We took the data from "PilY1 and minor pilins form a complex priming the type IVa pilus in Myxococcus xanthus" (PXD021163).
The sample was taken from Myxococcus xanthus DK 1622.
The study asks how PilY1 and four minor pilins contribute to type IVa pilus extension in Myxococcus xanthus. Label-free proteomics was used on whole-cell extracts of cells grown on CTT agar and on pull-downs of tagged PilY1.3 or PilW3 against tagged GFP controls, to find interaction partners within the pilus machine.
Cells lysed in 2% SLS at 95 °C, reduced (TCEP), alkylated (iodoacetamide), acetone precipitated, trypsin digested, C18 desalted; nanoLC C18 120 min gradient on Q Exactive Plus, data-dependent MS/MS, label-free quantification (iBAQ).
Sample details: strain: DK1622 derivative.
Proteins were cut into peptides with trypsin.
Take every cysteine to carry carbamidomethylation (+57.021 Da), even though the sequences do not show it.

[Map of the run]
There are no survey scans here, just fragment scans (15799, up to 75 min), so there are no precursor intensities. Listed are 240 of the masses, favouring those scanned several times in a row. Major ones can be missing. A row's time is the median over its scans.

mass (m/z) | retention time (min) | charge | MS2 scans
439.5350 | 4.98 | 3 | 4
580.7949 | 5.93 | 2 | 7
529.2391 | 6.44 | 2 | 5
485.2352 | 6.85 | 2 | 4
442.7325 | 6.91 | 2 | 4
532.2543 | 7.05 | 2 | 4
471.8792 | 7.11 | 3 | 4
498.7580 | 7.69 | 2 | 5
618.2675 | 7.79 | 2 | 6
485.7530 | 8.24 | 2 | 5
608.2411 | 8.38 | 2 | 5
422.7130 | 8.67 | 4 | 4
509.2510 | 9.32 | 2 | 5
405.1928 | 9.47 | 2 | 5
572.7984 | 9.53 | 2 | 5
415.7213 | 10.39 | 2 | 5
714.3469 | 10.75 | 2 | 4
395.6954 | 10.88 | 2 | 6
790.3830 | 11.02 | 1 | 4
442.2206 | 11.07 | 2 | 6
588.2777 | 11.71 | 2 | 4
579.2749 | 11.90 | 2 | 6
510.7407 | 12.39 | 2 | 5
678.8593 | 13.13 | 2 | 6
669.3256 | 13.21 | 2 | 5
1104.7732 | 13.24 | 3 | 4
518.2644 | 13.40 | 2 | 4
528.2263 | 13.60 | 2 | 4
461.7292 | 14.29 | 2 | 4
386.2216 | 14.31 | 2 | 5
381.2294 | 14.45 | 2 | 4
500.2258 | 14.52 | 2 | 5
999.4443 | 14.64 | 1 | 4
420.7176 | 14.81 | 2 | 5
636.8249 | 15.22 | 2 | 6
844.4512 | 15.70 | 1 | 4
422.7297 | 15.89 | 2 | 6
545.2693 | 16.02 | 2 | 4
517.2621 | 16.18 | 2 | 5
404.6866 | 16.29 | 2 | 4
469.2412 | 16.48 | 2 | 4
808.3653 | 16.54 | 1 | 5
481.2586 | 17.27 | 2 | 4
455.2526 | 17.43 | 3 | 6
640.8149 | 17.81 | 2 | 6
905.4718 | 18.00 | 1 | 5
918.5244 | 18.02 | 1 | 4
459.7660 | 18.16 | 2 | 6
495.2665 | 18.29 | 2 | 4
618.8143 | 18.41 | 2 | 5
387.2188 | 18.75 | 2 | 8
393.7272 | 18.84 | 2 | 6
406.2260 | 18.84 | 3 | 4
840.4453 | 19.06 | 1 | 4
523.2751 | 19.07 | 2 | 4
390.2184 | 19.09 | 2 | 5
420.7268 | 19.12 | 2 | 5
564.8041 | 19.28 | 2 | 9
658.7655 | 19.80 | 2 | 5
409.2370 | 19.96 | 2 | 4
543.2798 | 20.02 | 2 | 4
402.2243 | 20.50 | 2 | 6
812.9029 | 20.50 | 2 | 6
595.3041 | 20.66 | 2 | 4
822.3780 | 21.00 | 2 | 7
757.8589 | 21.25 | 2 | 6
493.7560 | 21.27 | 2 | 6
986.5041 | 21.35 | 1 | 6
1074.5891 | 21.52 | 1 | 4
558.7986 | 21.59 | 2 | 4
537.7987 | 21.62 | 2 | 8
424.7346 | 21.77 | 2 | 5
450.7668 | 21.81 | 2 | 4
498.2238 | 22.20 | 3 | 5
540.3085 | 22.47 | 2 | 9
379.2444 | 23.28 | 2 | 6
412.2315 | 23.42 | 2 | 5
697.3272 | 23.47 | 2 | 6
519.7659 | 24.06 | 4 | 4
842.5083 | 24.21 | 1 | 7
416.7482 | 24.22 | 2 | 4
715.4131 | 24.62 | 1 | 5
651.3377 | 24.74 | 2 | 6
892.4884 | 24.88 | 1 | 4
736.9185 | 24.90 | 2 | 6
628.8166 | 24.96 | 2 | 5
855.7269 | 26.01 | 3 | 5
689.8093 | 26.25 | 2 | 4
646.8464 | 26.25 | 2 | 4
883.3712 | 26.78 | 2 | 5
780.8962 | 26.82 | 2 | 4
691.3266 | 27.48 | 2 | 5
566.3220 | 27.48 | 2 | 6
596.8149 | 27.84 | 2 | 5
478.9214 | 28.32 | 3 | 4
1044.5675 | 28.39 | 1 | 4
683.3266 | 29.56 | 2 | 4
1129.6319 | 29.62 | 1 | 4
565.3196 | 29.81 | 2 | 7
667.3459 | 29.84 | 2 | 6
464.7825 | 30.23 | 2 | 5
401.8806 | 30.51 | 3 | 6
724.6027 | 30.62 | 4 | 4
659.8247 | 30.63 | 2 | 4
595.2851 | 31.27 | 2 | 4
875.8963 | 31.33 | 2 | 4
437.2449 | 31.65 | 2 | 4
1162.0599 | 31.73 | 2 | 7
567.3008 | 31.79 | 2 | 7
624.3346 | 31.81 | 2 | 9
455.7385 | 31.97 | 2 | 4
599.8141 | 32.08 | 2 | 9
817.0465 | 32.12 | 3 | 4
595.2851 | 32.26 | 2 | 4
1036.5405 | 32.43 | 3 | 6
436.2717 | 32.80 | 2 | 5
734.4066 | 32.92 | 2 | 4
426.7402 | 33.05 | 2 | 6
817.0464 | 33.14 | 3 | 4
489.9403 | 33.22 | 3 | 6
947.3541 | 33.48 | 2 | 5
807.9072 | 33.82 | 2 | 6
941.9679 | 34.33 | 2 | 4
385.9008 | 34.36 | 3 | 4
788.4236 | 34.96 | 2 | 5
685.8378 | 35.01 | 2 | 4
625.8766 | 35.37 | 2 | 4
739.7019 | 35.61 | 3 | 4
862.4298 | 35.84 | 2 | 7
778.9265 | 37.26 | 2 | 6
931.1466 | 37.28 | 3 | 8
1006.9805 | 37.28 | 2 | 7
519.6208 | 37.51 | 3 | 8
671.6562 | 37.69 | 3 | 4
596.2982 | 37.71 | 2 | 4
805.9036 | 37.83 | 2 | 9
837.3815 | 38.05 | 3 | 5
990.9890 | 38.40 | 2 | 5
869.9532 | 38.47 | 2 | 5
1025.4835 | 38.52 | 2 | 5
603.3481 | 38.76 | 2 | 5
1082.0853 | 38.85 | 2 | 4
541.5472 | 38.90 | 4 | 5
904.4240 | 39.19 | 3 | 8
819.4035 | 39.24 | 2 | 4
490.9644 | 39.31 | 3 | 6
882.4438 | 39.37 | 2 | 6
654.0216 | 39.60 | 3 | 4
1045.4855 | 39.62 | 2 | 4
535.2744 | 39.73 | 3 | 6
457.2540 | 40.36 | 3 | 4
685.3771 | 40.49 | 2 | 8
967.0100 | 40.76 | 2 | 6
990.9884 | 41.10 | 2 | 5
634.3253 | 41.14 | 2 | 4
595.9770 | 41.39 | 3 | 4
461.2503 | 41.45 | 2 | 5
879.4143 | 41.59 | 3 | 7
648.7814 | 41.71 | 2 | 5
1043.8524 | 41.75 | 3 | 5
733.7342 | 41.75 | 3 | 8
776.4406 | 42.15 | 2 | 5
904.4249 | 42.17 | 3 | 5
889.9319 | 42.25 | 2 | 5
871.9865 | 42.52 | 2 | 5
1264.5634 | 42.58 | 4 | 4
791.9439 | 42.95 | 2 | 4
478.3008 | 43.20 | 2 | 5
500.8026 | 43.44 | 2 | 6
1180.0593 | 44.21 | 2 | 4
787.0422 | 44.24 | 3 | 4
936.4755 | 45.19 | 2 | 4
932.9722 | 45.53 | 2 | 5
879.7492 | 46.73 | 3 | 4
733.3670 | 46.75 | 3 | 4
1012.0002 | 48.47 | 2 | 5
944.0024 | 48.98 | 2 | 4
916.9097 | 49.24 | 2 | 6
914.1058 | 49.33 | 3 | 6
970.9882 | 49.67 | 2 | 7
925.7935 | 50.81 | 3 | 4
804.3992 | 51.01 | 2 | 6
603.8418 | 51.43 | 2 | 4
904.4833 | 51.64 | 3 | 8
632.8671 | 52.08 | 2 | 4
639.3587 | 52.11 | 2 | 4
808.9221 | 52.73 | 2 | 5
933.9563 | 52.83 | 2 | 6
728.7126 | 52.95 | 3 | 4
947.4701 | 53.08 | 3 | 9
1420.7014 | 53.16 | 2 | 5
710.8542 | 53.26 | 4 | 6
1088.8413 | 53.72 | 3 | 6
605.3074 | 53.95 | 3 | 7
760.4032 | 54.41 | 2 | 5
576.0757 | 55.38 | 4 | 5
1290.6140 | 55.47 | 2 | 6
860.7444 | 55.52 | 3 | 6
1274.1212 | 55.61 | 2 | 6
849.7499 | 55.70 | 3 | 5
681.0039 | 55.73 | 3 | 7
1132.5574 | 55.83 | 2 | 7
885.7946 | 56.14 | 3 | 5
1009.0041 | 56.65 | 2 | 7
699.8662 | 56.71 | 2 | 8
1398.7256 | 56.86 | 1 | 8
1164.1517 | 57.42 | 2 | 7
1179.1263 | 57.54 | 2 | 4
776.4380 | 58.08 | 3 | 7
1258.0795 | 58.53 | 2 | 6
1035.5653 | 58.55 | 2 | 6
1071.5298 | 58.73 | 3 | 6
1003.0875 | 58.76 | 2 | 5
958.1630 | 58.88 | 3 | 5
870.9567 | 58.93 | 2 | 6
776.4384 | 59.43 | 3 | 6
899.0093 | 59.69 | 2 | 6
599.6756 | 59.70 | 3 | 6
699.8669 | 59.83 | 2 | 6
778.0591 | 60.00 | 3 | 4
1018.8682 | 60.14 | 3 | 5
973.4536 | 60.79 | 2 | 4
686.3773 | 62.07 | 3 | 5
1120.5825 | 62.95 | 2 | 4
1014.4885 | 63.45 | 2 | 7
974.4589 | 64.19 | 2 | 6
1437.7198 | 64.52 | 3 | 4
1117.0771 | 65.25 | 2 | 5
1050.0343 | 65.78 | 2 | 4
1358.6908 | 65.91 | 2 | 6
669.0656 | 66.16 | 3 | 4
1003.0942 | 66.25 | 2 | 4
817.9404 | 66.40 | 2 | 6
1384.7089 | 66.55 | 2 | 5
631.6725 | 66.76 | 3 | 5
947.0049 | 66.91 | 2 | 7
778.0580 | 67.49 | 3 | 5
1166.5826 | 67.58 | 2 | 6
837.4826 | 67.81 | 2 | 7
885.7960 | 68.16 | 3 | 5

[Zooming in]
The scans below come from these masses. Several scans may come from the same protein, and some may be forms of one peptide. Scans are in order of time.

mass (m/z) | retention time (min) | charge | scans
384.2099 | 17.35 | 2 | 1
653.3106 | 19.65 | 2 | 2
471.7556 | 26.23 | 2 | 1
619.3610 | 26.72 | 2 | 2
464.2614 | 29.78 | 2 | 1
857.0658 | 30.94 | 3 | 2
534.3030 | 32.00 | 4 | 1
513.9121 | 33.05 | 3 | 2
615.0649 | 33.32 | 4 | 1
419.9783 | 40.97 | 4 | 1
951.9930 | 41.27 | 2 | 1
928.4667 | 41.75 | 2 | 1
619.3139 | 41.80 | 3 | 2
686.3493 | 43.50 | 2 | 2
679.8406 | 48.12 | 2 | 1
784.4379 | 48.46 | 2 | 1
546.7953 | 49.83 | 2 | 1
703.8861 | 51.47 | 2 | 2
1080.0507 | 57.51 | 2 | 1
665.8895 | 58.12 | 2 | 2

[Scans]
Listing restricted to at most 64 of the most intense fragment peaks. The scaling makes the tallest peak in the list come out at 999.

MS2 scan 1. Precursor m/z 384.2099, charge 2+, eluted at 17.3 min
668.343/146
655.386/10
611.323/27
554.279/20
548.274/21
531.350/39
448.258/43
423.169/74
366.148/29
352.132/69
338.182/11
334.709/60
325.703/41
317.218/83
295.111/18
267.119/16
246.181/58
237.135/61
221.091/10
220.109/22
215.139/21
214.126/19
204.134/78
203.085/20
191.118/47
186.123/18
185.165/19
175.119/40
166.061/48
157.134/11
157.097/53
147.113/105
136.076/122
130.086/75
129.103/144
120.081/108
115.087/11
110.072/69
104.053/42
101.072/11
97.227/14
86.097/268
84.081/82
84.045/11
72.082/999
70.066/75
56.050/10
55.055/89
Best hit: VGYMAVK (99%)
From: TonB-dependent receptor (MXAN_6044, Q1CZJ4)
Fragment annotation: 72.082 -> immonium V; 84.081 -> immonium K-NH3; 104.053 -> immonium M; 129.103 -> a_2; 130.086 -> y_1-NH3; 136.076 -> immonium Y; 147.113 -> y_1; 157.097 -> b_2; 203.085 -> int. MA; 221.091 -> int. GY; 246.181 -> y_2; 267.119 -> int. YM-CO; 295.111 -> int. YM; 317.218 -> y_3; 352.132 -> int. GYM; 366.148 -> int. YMA; 423.169 -> int. GYMA; 448.258 -> y_4; 611.323 -> y_5; 668.343 -> y_6

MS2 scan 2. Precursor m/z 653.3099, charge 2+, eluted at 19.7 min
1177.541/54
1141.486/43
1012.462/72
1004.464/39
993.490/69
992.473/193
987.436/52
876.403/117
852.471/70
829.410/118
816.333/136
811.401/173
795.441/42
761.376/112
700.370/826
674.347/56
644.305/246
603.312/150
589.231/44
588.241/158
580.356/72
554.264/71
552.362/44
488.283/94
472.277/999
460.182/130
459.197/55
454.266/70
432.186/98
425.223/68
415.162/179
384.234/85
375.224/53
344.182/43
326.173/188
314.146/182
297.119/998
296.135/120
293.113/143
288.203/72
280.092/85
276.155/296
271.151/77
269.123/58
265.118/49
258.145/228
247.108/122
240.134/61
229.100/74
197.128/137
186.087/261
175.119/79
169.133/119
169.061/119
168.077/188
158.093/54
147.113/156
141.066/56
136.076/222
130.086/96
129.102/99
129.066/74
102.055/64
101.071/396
Best hit: QGQYEPMPVEK (99%)
From: ATP synthase subunit alpha (atpA, Q1CWT2)
Fragment annotation: 101.071 -> a_1; 102.055 -> immonium E; 129.102 -> y_1-H2O; 130.086 -> y_1-NH3; 136.076 -> immonium Y; 147.113 -> y_1; 158.093 -> a_2; 168.077 -> b_2-H2O; 169.061 -> b_2-NH3; 169.133 -> int. PV-CO; 186.087 -> b_2; 197.128 -> int. PV; 229.100 -> int. PM; 258.145 -> y_2-H2O; 265.118 -> int. YE-CO; 276.155 -> y_2; 293.113 -> int. YE; 296.135 -> b_3-H2O; 297.119 -> b_3-NH3; 314.146 -> b_3; 326.173 -> int. PVE; 375.224 -> y_3; 425.223 -> int. PMPV; 454.266 -> y_4-H2O; 459.197 -> b_4-H2O; 460.182 -> b_4-NH3; 472.277 -> y_4; 554.264 -> int. PMPVE; 588.241 -> b_5-H2O; 603.312 -> y_5; 644.305 -> precursor-H2O(2+); 700.370 -> y_6; 811.401 -> y_7-H2O; 816.333 -> b_7-H2O; 829.410 -> y_7; 992.473 -> y_8; 1012.462 -> b_9-H2O

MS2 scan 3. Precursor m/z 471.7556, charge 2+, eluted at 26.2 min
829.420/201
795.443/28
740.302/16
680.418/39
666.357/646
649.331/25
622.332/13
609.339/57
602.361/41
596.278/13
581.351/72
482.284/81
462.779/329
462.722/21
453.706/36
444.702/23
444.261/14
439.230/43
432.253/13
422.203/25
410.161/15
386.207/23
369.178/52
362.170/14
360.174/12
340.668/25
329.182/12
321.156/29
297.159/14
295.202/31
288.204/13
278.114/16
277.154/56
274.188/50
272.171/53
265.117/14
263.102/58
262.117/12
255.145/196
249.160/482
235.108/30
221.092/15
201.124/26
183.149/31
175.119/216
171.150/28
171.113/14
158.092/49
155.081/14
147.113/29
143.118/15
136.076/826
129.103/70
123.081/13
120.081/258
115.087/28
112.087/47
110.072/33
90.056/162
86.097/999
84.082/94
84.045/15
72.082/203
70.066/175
Best hit: LYGGLTYR (99%)
From: TonB-dependent receptor (MXAN_6044, Q1CZJ4)
Fragment annotation: 86.097 -> immonium L/I; 112.087 -> immonium R-NH3; 136.076 -> immonium Y; 143.118 -> int. GL-CO; 158.092 -> y_1-NH3; 171.113 -> int. GL; 175.119 -> y_1; 221.092 -> int. YG; 249.160 -> a_2; 265.117 -> int. TY; 277.154 -> b_2; 278.114 -> int. YGG; 321.156 -> y_2-NH3; 329.182 -> int. GGLT; 422.203 -> y_3-NH3; 439.230 -> y_3; 609.339 -> y_5; 649.331 -> y_6-NH3; 666.357 -> y_6; 829.420 -> y_7

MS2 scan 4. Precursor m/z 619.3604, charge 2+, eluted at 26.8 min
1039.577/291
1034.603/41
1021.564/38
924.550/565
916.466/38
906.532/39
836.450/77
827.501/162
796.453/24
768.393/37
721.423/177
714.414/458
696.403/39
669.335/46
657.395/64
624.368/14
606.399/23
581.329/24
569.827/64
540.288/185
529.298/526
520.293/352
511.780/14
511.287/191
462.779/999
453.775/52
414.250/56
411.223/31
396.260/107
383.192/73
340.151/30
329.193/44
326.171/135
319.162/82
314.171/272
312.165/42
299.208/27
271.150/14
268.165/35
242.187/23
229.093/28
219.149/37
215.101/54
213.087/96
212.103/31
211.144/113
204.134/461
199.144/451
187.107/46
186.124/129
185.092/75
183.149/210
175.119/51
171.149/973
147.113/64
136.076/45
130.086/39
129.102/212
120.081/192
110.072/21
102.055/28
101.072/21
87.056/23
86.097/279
Best hit: VVDPLGKPLDGK (99%)
From: ATP synthase subunit alpha (atpA, Q1CWT2)
Fragment annotation: 86.097 -> immonium L/I; 129.102 -> y_1-H2O; 130.086 -> y_1-NH3; 147.113 -> y_1; 171.149 -> a_2; 183.149 -> int. PL-CO; 185.092 -> int. DP-CO; 186.124 -> y_2-H2O; 187.107 -> y_2-NH3; 199.144 -> b_2; 204.134 -> y_2; 211.144 -> int. PL; 213.087 -> int. DP; 215.101 -> int. VD; 268.165 -> int. PLG; 299.208 -> int. LGK; 314.171 -> b_3; 319.162 -> y_3; 326.171 -> int. DPL; 383.192 -> int. DPLG; 396.260 -> int. PLGK; 411.223 -> b_4; 414.250 -> y_8(2+); 453.775 -> y_9-H2O(2+); 462.779 -> y_9(2+); 511.287 -> y_5-H2O; 511.780 -> y_10-NH3(2+); 520.293 -> y_10(2+); 529.298 -> y_5; 569.827 -> y_11(2+); 581.329 -> b_6; 606.399 -> int. PLGKPL; 657.395 -> y_6; 696.403 -> y_7-H2O; 714.414 -> y_7; 827.501 -> y_8; 906.532 -> y_9-H2O; 924.550 -> y_9; 1021.564 -> y_10-H2O; 1039.577 -> y_10

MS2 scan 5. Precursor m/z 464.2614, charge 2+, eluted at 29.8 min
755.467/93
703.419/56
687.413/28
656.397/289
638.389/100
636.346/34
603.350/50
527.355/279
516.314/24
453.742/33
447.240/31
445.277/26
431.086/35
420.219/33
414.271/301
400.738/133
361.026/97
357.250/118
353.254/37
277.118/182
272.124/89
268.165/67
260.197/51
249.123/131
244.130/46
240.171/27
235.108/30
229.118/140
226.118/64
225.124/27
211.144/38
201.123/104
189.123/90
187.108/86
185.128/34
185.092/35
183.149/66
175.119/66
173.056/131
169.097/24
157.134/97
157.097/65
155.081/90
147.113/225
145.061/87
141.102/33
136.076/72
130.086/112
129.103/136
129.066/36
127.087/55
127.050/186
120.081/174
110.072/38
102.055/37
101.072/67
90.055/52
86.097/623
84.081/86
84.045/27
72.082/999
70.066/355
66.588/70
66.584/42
Best hit: GDVELGPLK (99%)
From: TonB-dependent receptor (MXAN_6044, Q1CZJ4)
Fragment annotation: 70.066 -> immonium P; 72.082 -> immonium V; 84.045 -> immonium E-H2O; 84.081 -> immonium K-NH3; 86.097 -> immonium L/I; 102.055 -> immonium E; 127.087 -> int. GP-CO; 129.103 -> y_1-H2O; 130.086 -> y_1-NH3; 145.061 -> a_2; 147.113 -> y_1; 155.081 -> int. GP; 173.056 -> b_2; 183.149 -> int. PL-CO; 201.123 -> int. VE-CO; 211.144 -> int. PL; 229.118 -> int. VE; 244.130 -> a_3; 260.197 -> y_2; 268.165 -> int. LGP; 272.124 -> b_3; 357.250 -> y_3; 414.271 -> y_4; 527.355 -> y_5; 638.389 -> y_6-H2O; 656.397 -> y_6; 755.467 -> y_7

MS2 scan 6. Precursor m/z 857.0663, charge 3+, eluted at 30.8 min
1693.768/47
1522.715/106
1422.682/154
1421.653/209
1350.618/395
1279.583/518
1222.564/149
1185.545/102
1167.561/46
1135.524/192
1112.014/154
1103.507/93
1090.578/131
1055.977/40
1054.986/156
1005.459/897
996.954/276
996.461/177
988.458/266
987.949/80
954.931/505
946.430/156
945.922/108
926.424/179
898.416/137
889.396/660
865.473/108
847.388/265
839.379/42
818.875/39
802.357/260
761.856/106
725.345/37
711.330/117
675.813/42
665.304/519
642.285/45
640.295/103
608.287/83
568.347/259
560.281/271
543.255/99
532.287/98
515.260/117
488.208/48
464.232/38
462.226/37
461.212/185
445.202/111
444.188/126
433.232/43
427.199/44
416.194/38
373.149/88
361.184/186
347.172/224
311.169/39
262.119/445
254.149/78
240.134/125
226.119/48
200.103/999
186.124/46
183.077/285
Best hit: AQFNVTGGTGNTAAGSFVSHGGSGTMR (99%)
From: TonB-dependent receptor (MXAN_6044, Q1CZJ4)
Fragment annotation: 183.077 -> b_2-NH3; 200.103 -> b_2; 262.119 -> int. FN; 347.172 -> b_3; 361.184 -> int. FNV; 444.188 -> b_4-NH3; 445.202 -> y_9(2+); 461.212 -> b_4; 464.232 -> y_4; 532.287 -> a_5; 543.255 -> b_5-NH3; 560.281 -> b_5; 608.287 -> y_6; 640.295 -> y_13(2+); 665.304 -> y_7; 675.813 -> y_14(2+); 711.330 -> y_15(2+); 761.856 -> y_16(2+); 802.357 -> y_8; 818.875 -> y_17(2+); 847.388 -> y_18(2+); 889.396 -> y_9; 926.424 -> y_20(2+); 945.922 -> y_21-H2O(2+); 946.430 -> y_21-NH3(2+); 954.931 -> y_21(2+); 988.458 -> y_10; 996.461 -> y_22-H2O(2+); 996.954 -> y_22-NH3(2+); 1005.459 -> y_22(2+); 1054.986 -> y_23(2+); 1103.507 -> y_24-NH3(2+); 1112.014 -> y_24(2+); 1135.524 -> y_11; 1185.545 -> y_25(2+); 1222.564 -> y_12; 1279.583 -> y_13; 1350.618 -> y_14; 1421.653 -> y_15; 1522.715 -> y_16; 1693.768 -> y_18

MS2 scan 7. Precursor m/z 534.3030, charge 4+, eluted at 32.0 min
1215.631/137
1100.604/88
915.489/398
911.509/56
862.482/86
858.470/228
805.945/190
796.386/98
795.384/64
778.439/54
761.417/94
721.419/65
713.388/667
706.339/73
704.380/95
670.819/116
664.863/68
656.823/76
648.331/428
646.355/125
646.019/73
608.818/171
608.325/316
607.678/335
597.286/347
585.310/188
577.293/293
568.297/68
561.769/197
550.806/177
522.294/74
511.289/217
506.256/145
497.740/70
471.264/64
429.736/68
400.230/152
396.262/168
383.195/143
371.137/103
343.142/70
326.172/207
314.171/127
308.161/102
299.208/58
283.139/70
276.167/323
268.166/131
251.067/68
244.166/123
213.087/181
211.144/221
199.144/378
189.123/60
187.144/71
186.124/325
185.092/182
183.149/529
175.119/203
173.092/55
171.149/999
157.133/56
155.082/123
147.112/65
Compared with scan 4, this peptide measures about 896.48 Da heavier. Recurring here: that scan's b_2 and b_3. Shifted by that mass, divided by the ion's charge: scan 4's y_2 to 1100.604 (y_11 here), y_3 to 1215.631 (y_12 here), y_8(2+) to 862.482 (y_17(2+) here).
Best hit: VVDPLGKPLDGKGPIAATETR (99%)
From: ATP synthase subunit alpha (atpA, Q1CWT2)
Fragment annotation: 155.082 -> int. GP; 171.149 -> a_2; 173.092 -> int. AT; 175.119 -> y_1; 183.149 -> int. PL-CO; 185.092 -> int. DP-CO; 186.124 -> int. GK; 199.144 -> b_2; 211.144 -> int. PL; 213.087 -> int. DP; 268.166 -> int. PLG; 276.167 -> y_2; 299.208 -> int. LGK; 314.171 -> b_3; 326.172 -> int. DPL; 383.195 -> int. DPLG; 396.262 -> int. PLGK; 429.736 -> y_8(2+); 506.256 -> y_4; 511.289 -> int. PLDGK; 522.294 -> y_10(2+); 550.806 -> y_11(2+); 577.293 -> y_5; 607.678 -> y_18(3+); 608.325 -> y_12(2+); 646.019 -> y_19(3+); 646.355 -> y_19(3+) isotope; 648.331 -> y_6; 664.863 -> y_13(2+); 704.380 -> y_14-H2O(2+); 713.388 -> y_14(2+); 761.417 -> y_7; 805.945 -> y_16(2+); 858.470 -> y_8; 862.482 -> y_17(2+); 915.489 -> y_9; 1100.604 -> y_11; 1215.631 -> y_12

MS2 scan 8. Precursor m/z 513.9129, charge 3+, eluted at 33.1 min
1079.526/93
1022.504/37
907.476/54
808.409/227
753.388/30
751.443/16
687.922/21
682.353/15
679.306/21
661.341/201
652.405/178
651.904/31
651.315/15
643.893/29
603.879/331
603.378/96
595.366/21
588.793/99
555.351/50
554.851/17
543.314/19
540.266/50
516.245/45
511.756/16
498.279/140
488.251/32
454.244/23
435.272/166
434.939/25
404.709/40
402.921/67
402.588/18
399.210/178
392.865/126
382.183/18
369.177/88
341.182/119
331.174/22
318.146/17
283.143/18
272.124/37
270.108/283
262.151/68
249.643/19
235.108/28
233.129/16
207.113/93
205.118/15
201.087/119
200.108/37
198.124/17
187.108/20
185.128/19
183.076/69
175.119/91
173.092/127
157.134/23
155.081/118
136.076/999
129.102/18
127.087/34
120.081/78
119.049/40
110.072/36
Best hit: EAYPGDVFYVHSR (99%)
From: ATP synthase subunit alpha (atpA, Q1CWT2)
Fragment annotation: 110.072 -> immonium H; 120.081 -> immonium F; 127.087 -> int. PG-CO; 136.076 -> immonium Y; 155.081 -> int. PG; 173.092 -> a_2; 175.119 -> y_1; 183.076 -> b_2-H2O; 200.108 -> y_3(2+); 201.087 -> b_2; 207.113 -> int. AY-CO; 235.108 -> int. AY; 249.643 -> y_4(2+); 262.151 -> y_2; 270.108 -> int. PGD; 272.124 -> int. GDV; 318.146 -> int. YPG; 331.174 -> y_5(2+); 369.177 -> int. PGDV; 382.183 -> y_3-NH3; 392.865 -> y_10(3+); 399.210 -> y_3; 404.709 -> y_6(2+); 454.244 -> y_7(2+); 498.279 -> y_4; 511.756 -> y_8(2+); 516.245 -> int. PGDVF; 540.266 -> y_9(2+); 588.793 -> y_10(2+); 661.341 -> y_5; 679.306 -> int. PGDVFY; 808.409 -> y_6; 907.476 -> y_7; 1022.504 -> y_8; 1079.526 -> y_9

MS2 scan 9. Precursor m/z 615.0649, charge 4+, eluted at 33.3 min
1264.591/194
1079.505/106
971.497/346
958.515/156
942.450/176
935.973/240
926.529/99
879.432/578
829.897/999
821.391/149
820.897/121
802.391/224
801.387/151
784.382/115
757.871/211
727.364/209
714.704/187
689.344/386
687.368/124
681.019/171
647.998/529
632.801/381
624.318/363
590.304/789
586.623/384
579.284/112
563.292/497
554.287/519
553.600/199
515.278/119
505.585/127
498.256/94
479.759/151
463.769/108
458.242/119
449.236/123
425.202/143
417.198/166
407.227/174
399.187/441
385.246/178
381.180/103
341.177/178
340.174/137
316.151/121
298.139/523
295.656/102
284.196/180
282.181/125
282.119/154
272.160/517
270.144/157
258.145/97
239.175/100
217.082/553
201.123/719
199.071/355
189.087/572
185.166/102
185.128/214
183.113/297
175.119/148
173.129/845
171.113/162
Best hit: DTVTVALVGSHLGGAHSQHPFGNR (99%)
From: TonB-dependent receptor (MXAN_6044, Q1CZJ4)
Fragment annotation: 171.113 -> int. VA; 173.129 -> int. TV-CO; 175.119 -> y_1; 183.113 -> int. TV-H2O; 185.128 -> int. AL; 189.087 -> a_2; 199.071 -> b_2-H2O; 201.123 -> int. TV; 217.082 -> b_2; 272.160 -> int. TVA; 282.119 -> int. GSH; 284.196 -> int. VAL; 295.656 -> y_5(2+); 298.139 -> b_3-H2O; 316.151 -> b_3; 385.246 -> int. TVAL; 399.187 -> b_4-H2O; 417.198 -> b_4; 498.256 -> b_5-H2O; 505.585 -> y_14(3+); 553.600 -> y_16(3+); 586.623 -> y_17(3+); 590.304 -> y_5; 624.318 -> y_18(3+); 632.801 -> y_12(2+); 647.998 -> y_19(3+); 681.019 -> y_20(3+); 689.344 -> y_13(2+); 714.704 -> y_21(3+); 727.364 -> y_6; 757.871 -> y_14(2+); 801.387 -> y_15(2+); 820.897 -> y_16-H2O(2+); 821.391 -> y_16-NH3(2+); 829.897 -> y_16(2+); 879.432 -> y_17(2+); 935.973 -> y_18(2+); 942.450 -> y_8; 971.497 -> y_19(2+); 1079.505 -> y_9; 1264.591 -> y_12

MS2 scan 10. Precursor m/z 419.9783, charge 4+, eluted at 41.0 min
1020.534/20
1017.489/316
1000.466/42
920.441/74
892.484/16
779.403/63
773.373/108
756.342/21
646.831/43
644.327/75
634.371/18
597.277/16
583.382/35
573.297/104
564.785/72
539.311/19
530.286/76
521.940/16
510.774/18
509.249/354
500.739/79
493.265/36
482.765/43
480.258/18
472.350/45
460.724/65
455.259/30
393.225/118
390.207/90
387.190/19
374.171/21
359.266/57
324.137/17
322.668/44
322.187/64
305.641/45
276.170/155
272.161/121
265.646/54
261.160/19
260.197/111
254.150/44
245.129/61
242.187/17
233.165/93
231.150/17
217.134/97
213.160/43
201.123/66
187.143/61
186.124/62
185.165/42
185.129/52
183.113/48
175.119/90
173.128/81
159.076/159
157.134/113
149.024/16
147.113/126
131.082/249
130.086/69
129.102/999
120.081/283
Best hit: ISALFKPFENHAFR (99%)
From: TonB-dependent receptor (MXAN_6044, Q1CZJ4)
Fragment annotation: 120.081 -> immonium F; 131.082 -> int. SA-CO; 157.134 -> int. AL-CO; 159.076 -> int. SA; 173.128 -> a_2; 175.119 -> y_1; 183.113 -> b_2-H2O; 185.129 -> int. AL; 201.123 -> b_2; 217.134 -> int. PF-CO; 233.165 -> int. LF-CO; 245.129 -> int. PF; 254.150 -> b_3-H2O; 261.160 -> int. LF; 265.646 -> y_4(2+); 272.161 -> b_3; 276.170 -> int. FK; 322.187 -> y_2; 322.668 -> y_5(2+); 374.171 -> int. PFE; 387.190 -> y_6(2+); 393.225 -> y_3; 460.724 -> y_7(2+); 500.739 -> y_8-NH3(2+); 509.249 -> y_8(2+); 521.940 -> y_13(3+); 530.286 -> y_4; 564.785 -> y_9-NH3(2+); 573.297 -> y_9(2+); 644.327 -> y_5; 646.831 -> y_10(2+); 756.342 -> y_6-NH3; 773.373 -> y_6; 920.441 -> y_7; 1000.466 -> y_8-NH3; 1017.489 -> y_8

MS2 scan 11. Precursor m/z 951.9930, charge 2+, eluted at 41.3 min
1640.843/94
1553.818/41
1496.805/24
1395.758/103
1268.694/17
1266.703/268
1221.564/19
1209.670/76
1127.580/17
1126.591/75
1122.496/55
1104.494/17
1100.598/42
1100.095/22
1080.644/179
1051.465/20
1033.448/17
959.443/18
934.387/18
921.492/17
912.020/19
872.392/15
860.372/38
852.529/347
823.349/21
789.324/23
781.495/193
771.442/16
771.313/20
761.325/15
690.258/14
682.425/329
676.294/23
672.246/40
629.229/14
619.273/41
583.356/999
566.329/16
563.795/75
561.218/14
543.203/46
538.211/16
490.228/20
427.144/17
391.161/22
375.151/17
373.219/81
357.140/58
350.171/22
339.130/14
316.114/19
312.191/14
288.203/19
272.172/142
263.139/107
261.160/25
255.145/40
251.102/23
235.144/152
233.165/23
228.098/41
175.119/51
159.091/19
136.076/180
Best hit: VYSGTEGEEVAVVPLTPR (99%)
From: Uncharacterized protein (MXAN_6184, Q1CZ58)
Fragment annotation: 136.076 -> immonium Y; 175.119 -> y_1; 235.144 -> a_2; 251.102 -> int. YS; 255.145 -> y_2-NH3; 263.139 -> b_2; 272.172 -> y_2; 312.191 -> int. PLT; 316.114 -> int. EGE; 350.171 -> b_3; 373.219 -> y_3; 375.151 -> int. SGTE; 490.228 -> b_5-H2O; 566.329 -> y_5-NH3; 583.356 -> y_5; 619.273 -> b_6-H2O; 676.294 -> b_7-H2O; 682.425 -> y_6; 781.495 -> y_7; 823.349 -> b_8; 852.529 -> y_8; 934.387 -> b_9-H2O; 1033.448 -> b_10-H2O; 1051.465 -> b_10; 1080.644 -> y_10; 1104.494 -> b_11-H2O; 1122.496 -> b_11; 1209.670 -> y_11; 1221.564 -> b_12; 1266.703 -> y_12; 1395.758 -> y_13; 1496.805 -> y_14; 1553.818 -> y_15; 1640.843 -> y_16

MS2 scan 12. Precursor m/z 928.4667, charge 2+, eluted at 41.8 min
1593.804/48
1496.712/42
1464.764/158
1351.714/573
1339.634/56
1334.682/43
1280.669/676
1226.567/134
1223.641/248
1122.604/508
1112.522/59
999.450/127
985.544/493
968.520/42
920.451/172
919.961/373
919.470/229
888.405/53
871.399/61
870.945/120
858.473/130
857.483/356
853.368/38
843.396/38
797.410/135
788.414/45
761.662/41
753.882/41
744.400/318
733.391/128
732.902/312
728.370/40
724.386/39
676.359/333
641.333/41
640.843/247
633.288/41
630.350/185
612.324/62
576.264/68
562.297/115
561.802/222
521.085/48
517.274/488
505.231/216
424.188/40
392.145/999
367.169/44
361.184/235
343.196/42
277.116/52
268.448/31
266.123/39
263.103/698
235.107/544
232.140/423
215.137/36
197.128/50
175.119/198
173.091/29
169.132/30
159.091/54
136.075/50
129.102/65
Best hit: DFELAGTHQLNIGVEGR (99%)
From: TonB-dependent receptor (MXAN_6044, Q1CZJ4)
Fragment annotation: 175.119 -> y_1; 232.140 -> y_2; 235.107 -> a_2; 263.103 -> b_2; 266.123 -> int. HQ; 277.116 -> int. FE; 343.196 -> int. LAGT; 361.184 -> y_3; 392.145 -> b_3; 505.231 -> b_4; 517.274 -> y_5; 561.802 -> y_10(2+); 576.264 -> b_5; 612.324 -> y_11(2+); 630.350 -> y_6; 633.288 -> b_6; 640.843 -> y_12(2+); 676.359 -> y_13(2+); 724.386 -> y_14-NH3(2+); 732.902 -> y_14(2+); 744.400 -> y_7; 788.414 -> y_15-H2O(2+); 797.410 -> y_15(2+); 843.396 -> a_8; 853.368 -> b_8-H2O; 857.483 -> y_8; 870.945 -> y_16(2+); 871.399 -> b_8; 919.470 -> precursor-H2O(2+); 919.961 -> precursor-NH3(2+); 968.520 -> y_9-NH3; 985.544 -> y_9; 999.450 -> b_9; 1112.522 -> b_10; 1122.604 -> y_10; 1223.641 -> y_11; 1226.567 -> b_11; 1280.669 -> y_12; 1334.682 -> y_13-NH3; 1351.714 -> y_13; 1464.764 -> y_14; 1593.804 -> y_15

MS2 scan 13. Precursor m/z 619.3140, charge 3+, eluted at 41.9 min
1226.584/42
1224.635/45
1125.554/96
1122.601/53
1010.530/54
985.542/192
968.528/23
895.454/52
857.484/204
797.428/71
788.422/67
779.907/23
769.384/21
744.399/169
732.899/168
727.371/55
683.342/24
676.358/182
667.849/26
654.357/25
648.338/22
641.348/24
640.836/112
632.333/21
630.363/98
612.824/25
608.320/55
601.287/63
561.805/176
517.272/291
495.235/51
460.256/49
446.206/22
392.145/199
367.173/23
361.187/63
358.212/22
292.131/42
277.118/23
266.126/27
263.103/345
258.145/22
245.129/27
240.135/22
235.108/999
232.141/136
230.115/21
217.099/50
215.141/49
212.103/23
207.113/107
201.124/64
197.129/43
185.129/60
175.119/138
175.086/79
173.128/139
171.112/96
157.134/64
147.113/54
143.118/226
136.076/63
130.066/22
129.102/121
Same neutral mass as scan 12, in a different charge state and at about the same time. The peaks in common include scan 12's y_8, y_9, y_10, y_10(2+), y_12(2+), y_13(2+), y_14(2+) and y_15(2+).
Best hit: DFELAGTHQLNIGVEGR (99%)
From: TonB-dependent receptor (MXAN_6044, Q1CZJ4)
Fragment annotation: 143.118 -> int. IG-CO; 157.134 -> int. LA-CO; 171.112 -> int. IG; 175.119 -> y_1; 185.129 -> int. LA; 212.103 -> int. AGT-H2O; 230.115 -> int. AGT; 232.141 -> y_2; 235.108 -> a_2; 263.103 -> b_2; 266.126 -> int. HQ; 277.118 -> int. FE; 361.187 -> y_3; 367.173 -> int. THQ; 392.145 -> b_3; 460.256 -> y_4; 517.272 -> y_5; 561.805 -> y_10(2+); 630.363 -> y_6; 632.333 -> y_12-NH3(2+); 640.836 -> y_12(2+); 667.849 -> y_13-NH3(2+); 676.358 -> y_13(2+); 727.371 -> y_7-NH3; 732.899 -> y_14(2+); 744.399 -> y_7; 788.422 -> y_15-H2O(2+); 797.428 -> y_15(2+); 857.484 -> y_8; 985.542 -> y_9; 1122.601 -> y_10; 1226.584 -> b_11

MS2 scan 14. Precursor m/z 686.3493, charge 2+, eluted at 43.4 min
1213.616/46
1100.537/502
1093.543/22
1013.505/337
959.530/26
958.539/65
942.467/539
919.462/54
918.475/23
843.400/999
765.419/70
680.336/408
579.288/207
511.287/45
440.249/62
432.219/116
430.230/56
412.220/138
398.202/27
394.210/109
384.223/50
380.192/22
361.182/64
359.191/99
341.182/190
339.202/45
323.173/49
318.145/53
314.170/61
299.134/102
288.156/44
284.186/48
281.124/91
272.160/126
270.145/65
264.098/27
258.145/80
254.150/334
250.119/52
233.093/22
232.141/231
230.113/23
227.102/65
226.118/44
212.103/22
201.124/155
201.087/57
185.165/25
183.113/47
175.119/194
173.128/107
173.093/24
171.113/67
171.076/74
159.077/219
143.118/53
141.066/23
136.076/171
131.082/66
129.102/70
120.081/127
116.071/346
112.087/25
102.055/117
Best hit: ASLSAVYTFAEGR (99%)
From: TonB-dependent receptor (MXAN_6044, Q1CZJ4)
Fragment annotation: 102.055 -> immonium E; 112.087 -> immonium R-NH3; 120.081 -> immonium F; 131.082 -> a_2; 136.076 -> immonium Y; 141.066 -> b_2-H2O; 143.118 -> int. AV-CO; 159.077 -> b_2; 171.113 -> int. AV; 173.093 -> int. AE-CO; 173.128 -> int. SL-CO; 175.119 -> y_1; 183.113 -> int. SL-H2O; 201.087 -> int. AE; 201.124 -> int. SL; 232.141 -> y_2; 254.150 -> b_3-H2O; 258.145 -> int. SAV; 270.145 -> int. SLS-H2O; 272.160 -> b_3; 288.156 -> int. SLS; 341.182 -> b_4-H2O; 359.191 -> b_4; 361.182 -> y_3; 412.220 -> b_5-H2O; 430.230 -> b_5; 432.219 -> y_4; 511.287 -> b_6-H2O; 579.288 -> y_5; 680.336 -> y_6; 843.400 -> y_7; 942.467 -> y_8; 1013.505 -> y_9; 1100.537 -> y_10; 1213.616 -> y_11

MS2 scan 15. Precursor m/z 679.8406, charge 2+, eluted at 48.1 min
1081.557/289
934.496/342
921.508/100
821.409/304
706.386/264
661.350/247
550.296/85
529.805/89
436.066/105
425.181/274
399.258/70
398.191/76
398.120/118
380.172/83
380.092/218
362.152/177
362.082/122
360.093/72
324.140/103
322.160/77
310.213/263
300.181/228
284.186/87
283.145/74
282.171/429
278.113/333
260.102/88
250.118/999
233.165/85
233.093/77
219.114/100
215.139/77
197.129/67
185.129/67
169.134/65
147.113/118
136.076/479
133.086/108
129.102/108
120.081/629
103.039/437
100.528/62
Best hit: NYFIDGVNAFAK (99%)
From: TonB-dependent receptor (MXAN_6044, Q1CZJ4)
Fragment annotation: 120.081 -> immonium F; 129.102 -> y_1-H2O; 136.076 -> immonium Y; 147.113 -> y_1; 219.114 -> int. AF; 250.118 -> a_2; 260.102 -> b_2-H2O; 278.113 -> b_2; 425.181 -> b_3; 550.296 -> y_5; 706.386 -> y_7; 821.409 -> y_8; 934.496 -> y_9; 1081.557 -> y_10

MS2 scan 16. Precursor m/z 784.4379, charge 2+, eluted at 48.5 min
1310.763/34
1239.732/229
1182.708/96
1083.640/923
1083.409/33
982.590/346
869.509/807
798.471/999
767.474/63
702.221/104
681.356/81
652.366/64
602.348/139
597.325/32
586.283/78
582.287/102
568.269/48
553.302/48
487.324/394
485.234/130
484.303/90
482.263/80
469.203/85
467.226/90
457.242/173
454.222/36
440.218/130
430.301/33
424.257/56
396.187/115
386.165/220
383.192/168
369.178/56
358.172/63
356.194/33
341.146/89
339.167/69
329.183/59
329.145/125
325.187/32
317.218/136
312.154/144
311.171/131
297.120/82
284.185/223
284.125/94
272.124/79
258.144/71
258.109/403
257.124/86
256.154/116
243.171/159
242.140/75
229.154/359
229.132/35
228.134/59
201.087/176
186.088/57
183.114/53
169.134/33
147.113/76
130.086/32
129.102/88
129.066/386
Best hit: GAEAGVTLAPVDGLGLK (99%)
From: TonB-dependent receptor (MXAN_6044, Q1CZJ4)
Fragment annotation: 129.066 -> b_2; 129.102 -> y_1-H2O; 130.086 -> y_1-NH3; 147.113 -> y_1; 201.087 -> int. AE; 228.134 -> int. AGV; 243.171 -> y_2-NH3; 258.109 -> b_3; 258.144 -> int. GVT; 272.124 -> int. AEA; 312.154 -> int. PVD; 317.218 -> y_3; 329.145 -> b_4; 329.183 -> int. AGVT; 358.172 -> a_5; 369.178 -> int. PVDG; 383.192 -> int. APVD; 386.165 -> b_5; 430.301 -> y_4; 457.242 -> a_6; 467.226 -> b_6-H2O; 482.263 -> int. PVDGL; 485.234 -> b_6; 487.324 -> y_5; 568.269 -> b_7-H2O; 586.283 -> b_7; 602.348 -> y_6; 681.356 -> b_8-H2O; 798.471 -> y_8; 869.509 -> y_9; 982.590 -> y_10; 1083.640 -> y_11; 1182.708 -> y_12; 1239.732 -> y_13; 1310.763 -> y_14

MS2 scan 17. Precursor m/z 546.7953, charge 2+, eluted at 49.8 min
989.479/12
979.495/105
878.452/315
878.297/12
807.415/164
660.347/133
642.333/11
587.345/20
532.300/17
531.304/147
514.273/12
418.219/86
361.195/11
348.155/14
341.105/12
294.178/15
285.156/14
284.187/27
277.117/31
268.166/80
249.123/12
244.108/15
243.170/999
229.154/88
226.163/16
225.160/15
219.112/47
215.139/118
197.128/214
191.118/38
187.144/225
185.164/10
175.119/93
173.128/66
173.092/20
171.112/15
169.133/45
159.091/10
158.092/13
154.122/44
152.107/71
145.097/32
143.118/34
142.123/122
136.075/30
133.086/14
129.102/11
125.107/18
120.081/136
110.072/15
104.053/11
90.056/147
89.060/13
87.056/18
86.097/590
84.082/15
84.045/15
Best hit: LTAFELGWR (99%)
From: TonB-dependent receptor (MXAN_6044, Q1CZJ4)
Fragment annotation: 84.045 -> immonium E-H2O; 86.097 -> immonium L/I; 120.081 -> immonium F; 143.118 -> int. LG-CO; 145.097 -> int. TA-CO; 158.092 -> y_1-NH3; 159.091 -> immonium W; 171.112 -> int. LG; 173.092 -> int. TA; 175.119 -> y_1; 187.144 -> a_2; 191.118 -> int. AF-CO; 197.128 -> b_2-H2O; 215.139 -> b_2; 219.112 -> int. AF; 244.108 -> int. GW; 249.123 -> int. FE-CO; 268.166 -> b_3-H2O; 277.117 -> int. FE; 348.155 -> int. AFE; 361.195 -> y_2; 418.219 -> y_3; 514.273 -> y_4-NH3; 531.304 -> y_4; 642.333 -> y_5-H2O; 660.347 -> y_5; 807.415 -> y_6; 878.452 -> y_7; 979.495 -> y_8

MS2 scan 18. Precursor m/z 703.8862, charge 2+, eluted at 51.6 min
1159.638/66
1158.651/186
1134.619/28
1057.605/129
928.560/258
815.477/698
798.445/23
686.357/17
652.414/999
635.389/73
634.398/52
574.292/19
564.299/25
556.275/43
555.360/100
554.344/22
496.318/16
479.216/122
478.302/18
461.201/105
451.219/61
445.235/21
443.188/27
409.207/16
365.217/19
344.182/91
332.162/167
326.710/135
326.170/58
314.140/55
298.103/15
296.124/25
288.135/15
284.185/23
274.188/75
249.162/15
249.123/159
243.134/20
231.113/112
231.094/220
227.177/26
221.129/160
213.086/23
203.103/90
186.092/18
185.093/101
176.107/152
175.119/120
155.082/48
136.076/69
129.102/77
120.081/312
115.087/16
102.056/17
Best hit: FTTEIYPPGLLR (99%)
From: TonB-dependent receptor (MXAN_6044, Q1CZJ4)
Fragment annotation: 102.056 -> immonium E; 120.081 -> immonium F; 136.076 -> immonium Y; 155.082 -> int. PG; 175.119 -> y_1; 185.093 -> int. TT-H2O; 203.103 -> int. TT; 221.129 -> a_2; 227.177 -> int. LL; 231.113 -> b_2-H2O; 243.134 -> int. EI; 249.123 -> b_2; 326.170 -> int. TEI-H2O; 326.710 -> y_6(2+); 332.162 -> b_3-H2O; 344.182 -> int. TEI; 365.217 -> int. PPGL; 451.219 -> a_4; 461.201 -> b_4-H2O; 478.302 -> int. PPGLL; 479.216 -> b_4; 555.360 -> y_5; 574.292 -> b_5-H2O; 635.389 -> y_6-NH3; 652.414 -> y_6; 798.445 -> y_7-NH3; 815.477 -> y_7; 928.560 -> y_8; 1057.605 -> y_9; 1158.651 -> y_10

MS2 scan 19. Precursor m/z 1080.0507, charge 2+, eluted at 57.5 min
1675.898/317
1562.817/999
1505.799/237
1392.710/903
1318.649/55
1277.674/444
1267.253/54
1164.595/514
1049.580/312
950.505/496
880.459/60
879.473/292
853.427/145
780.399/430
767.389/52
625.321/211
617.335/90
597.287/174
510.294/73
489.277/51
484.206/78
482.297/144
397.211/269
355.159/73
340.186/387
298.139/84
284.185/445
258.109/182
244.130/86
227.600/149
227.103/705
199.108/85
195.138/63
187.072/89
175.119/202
Best hit: GEAPELGIDLDVAVYQNTVR (99%)
From: TonB-dependent receptor (MXAN_6044, Q1CZJ4)
Fragment annotation: 175.119 -> y_1; 187.072 -> b_2; 199.108 -> int. PE-CO; 227.103 -> int. PE; 258.109 -> b_3; 298.139 -> int. EAP; 340.186 -> int. PEL; 355.159 -> b_4; 397.211 -> int. PELG; 484.206 -> b_5; 489.277 -> y_4; 510.294 -> int. PELGI; 597.287 -> b_6; 617.335 -> y_5; 625.321 -> int. PELGID; 767.389 -> b_8; 780.399 -> y_6; 879.473 -> y_7; 950.505 -> y_8; 1049.580 -> y_9; 1164.595 -> y_10; 1277.674 -> y_11; 1392.710 -> y_12; 1505.799 -> y_13; 1562.817 -> y_14; 1675.898 -> y_15

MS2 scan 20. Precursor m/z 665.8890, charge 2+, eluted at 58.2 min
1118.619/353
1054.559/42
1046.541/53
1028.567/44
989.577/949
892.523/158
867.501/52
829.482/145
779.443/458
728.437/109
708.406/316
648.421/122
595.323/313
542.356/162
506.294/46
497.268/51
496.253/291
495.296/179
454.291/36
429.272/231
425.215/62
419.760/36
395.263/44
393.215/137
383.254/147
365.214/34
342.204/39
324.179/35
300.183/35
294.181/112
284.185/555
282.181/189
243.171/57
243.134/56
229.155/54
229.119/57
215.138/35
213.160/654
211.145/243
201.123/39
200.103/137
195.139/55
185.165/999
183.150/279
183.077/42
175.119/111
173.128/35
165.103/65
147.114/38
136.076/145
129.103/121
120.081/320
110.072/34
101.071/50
Best hit: IVEPLALVASYR (99%)
From: TonB-dependent receptor (MXAN_6044, Q1CZJ4)
Fragment annotation: 136.076 -> immonium Y; 175.119 -> y_1; 183.150 -> int. PL-CO; 185.165 -> a_2; 201.123 -> int. VE-CO; 211.145 -> int. PL; 213.160 -> b_2; 229.119 -> int. VE; 282.181 -> int. PLA; 342.204 -> b_3; 425.215 -> y_3; 495.296 -> y_9(2+); 496.253 -> y_4; 595.323 -> y_5; 708.406 -> y_6; 779.443 -> y_7; 892.523 -> y_8; 989.577 -> y_9; 1118.619 -> y_10

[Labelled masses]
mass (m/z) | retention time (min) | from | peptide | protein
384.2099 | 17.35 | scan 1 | VGYMAVK | TonB-dependent receptor (Q1CZJ4)
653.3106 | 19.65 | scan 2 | QGQYEPMPVEK | atpA
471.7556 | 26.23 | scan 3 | LYGGLTYR | TonB-dependent receptor (Q1CZJ4)
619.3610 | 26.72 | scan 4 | VVDPLGKPLDGK | atpA
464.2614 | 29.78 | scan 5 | GDVELGPLK | TonB-dependent receptor (Q1CZJ4)
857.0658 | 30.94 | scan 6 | AQFNVTGGTGNTAAGSFVSHGGSGTMR | TonB-dependent receptor (Q1CZJ4)
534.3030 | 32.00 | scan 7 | VVDPLGKPLDGKGPIAATETR | atpA
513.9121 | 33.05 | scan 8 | EAYPGDVFYVHSR | atpA
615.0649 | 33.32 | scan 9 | DTVTVALVGSHLGGAHSQHPFGNR | TonB-dependent receptor (Q1CZJ4)
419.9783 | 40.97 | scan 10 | ISALFKPFENHAFR | TonB-dependent receptor (Q1CZJ4)
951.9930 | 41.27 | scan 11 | VYSGTEGEEVAVVPLTPR | Uncharacterized protein (Q1CZ58)
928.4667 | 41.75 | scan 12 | DFELAGTHQLNIGVEGR | TonB-dependent receptor (Q1CZJ4)
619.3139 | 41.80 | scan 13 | DFELAGTHQLNIGVEGR | TonB-dependent receptor (Q1CZJ4)
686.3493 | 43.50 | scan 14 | ASLSAVYTFAEGR | TonB-dependent receptor (Q1CZJ4)
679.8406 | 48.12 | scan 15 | NYFIDGVNAFAK | TonB-dependent receptor (Q1CZJ4)
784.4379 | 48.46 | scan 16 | GAEAGVTLAPVDGLGLK | TonB-dependent receptor (Q1CZJ4)
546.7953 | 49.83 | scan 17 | LTAFELGWR | TonB-dependent receptor (Q1CZJ4)
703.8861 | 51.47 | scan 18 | FTTEIYPPGLLR | TonB-dependent receptor (Q1CZJ4)
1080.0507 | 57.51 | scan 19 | GEAPELGIDLDVAVYQNTVR | TonB-dependent receptor (Q1CZJ4)
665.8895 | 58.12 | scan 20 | IVEPLALVASYR | TonB-dependent receptor (Q1CZJ4)

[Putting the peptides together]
- Scans 1, 3, 5, 6, 9, 10, 12, 13, 14, 15, 16, 17, 18, 19 and 20: 14 peptides of TonB-dependent receptor (MXAN_6044, Q1CZJ4). These scans cover residues 172-198, 238-250, 261-293, 335-351, 380-391, 411-424, 468-496, 538-554, 583-590 and 639-669 of its 682 residues.
- Scans 2, 4, 7 and 8: 4 peptides of ATP synthase subunit alpha (atpA, Q1CWT2). These scans cover residues 107-127, 284-296 and 422-432 of its 515 residues.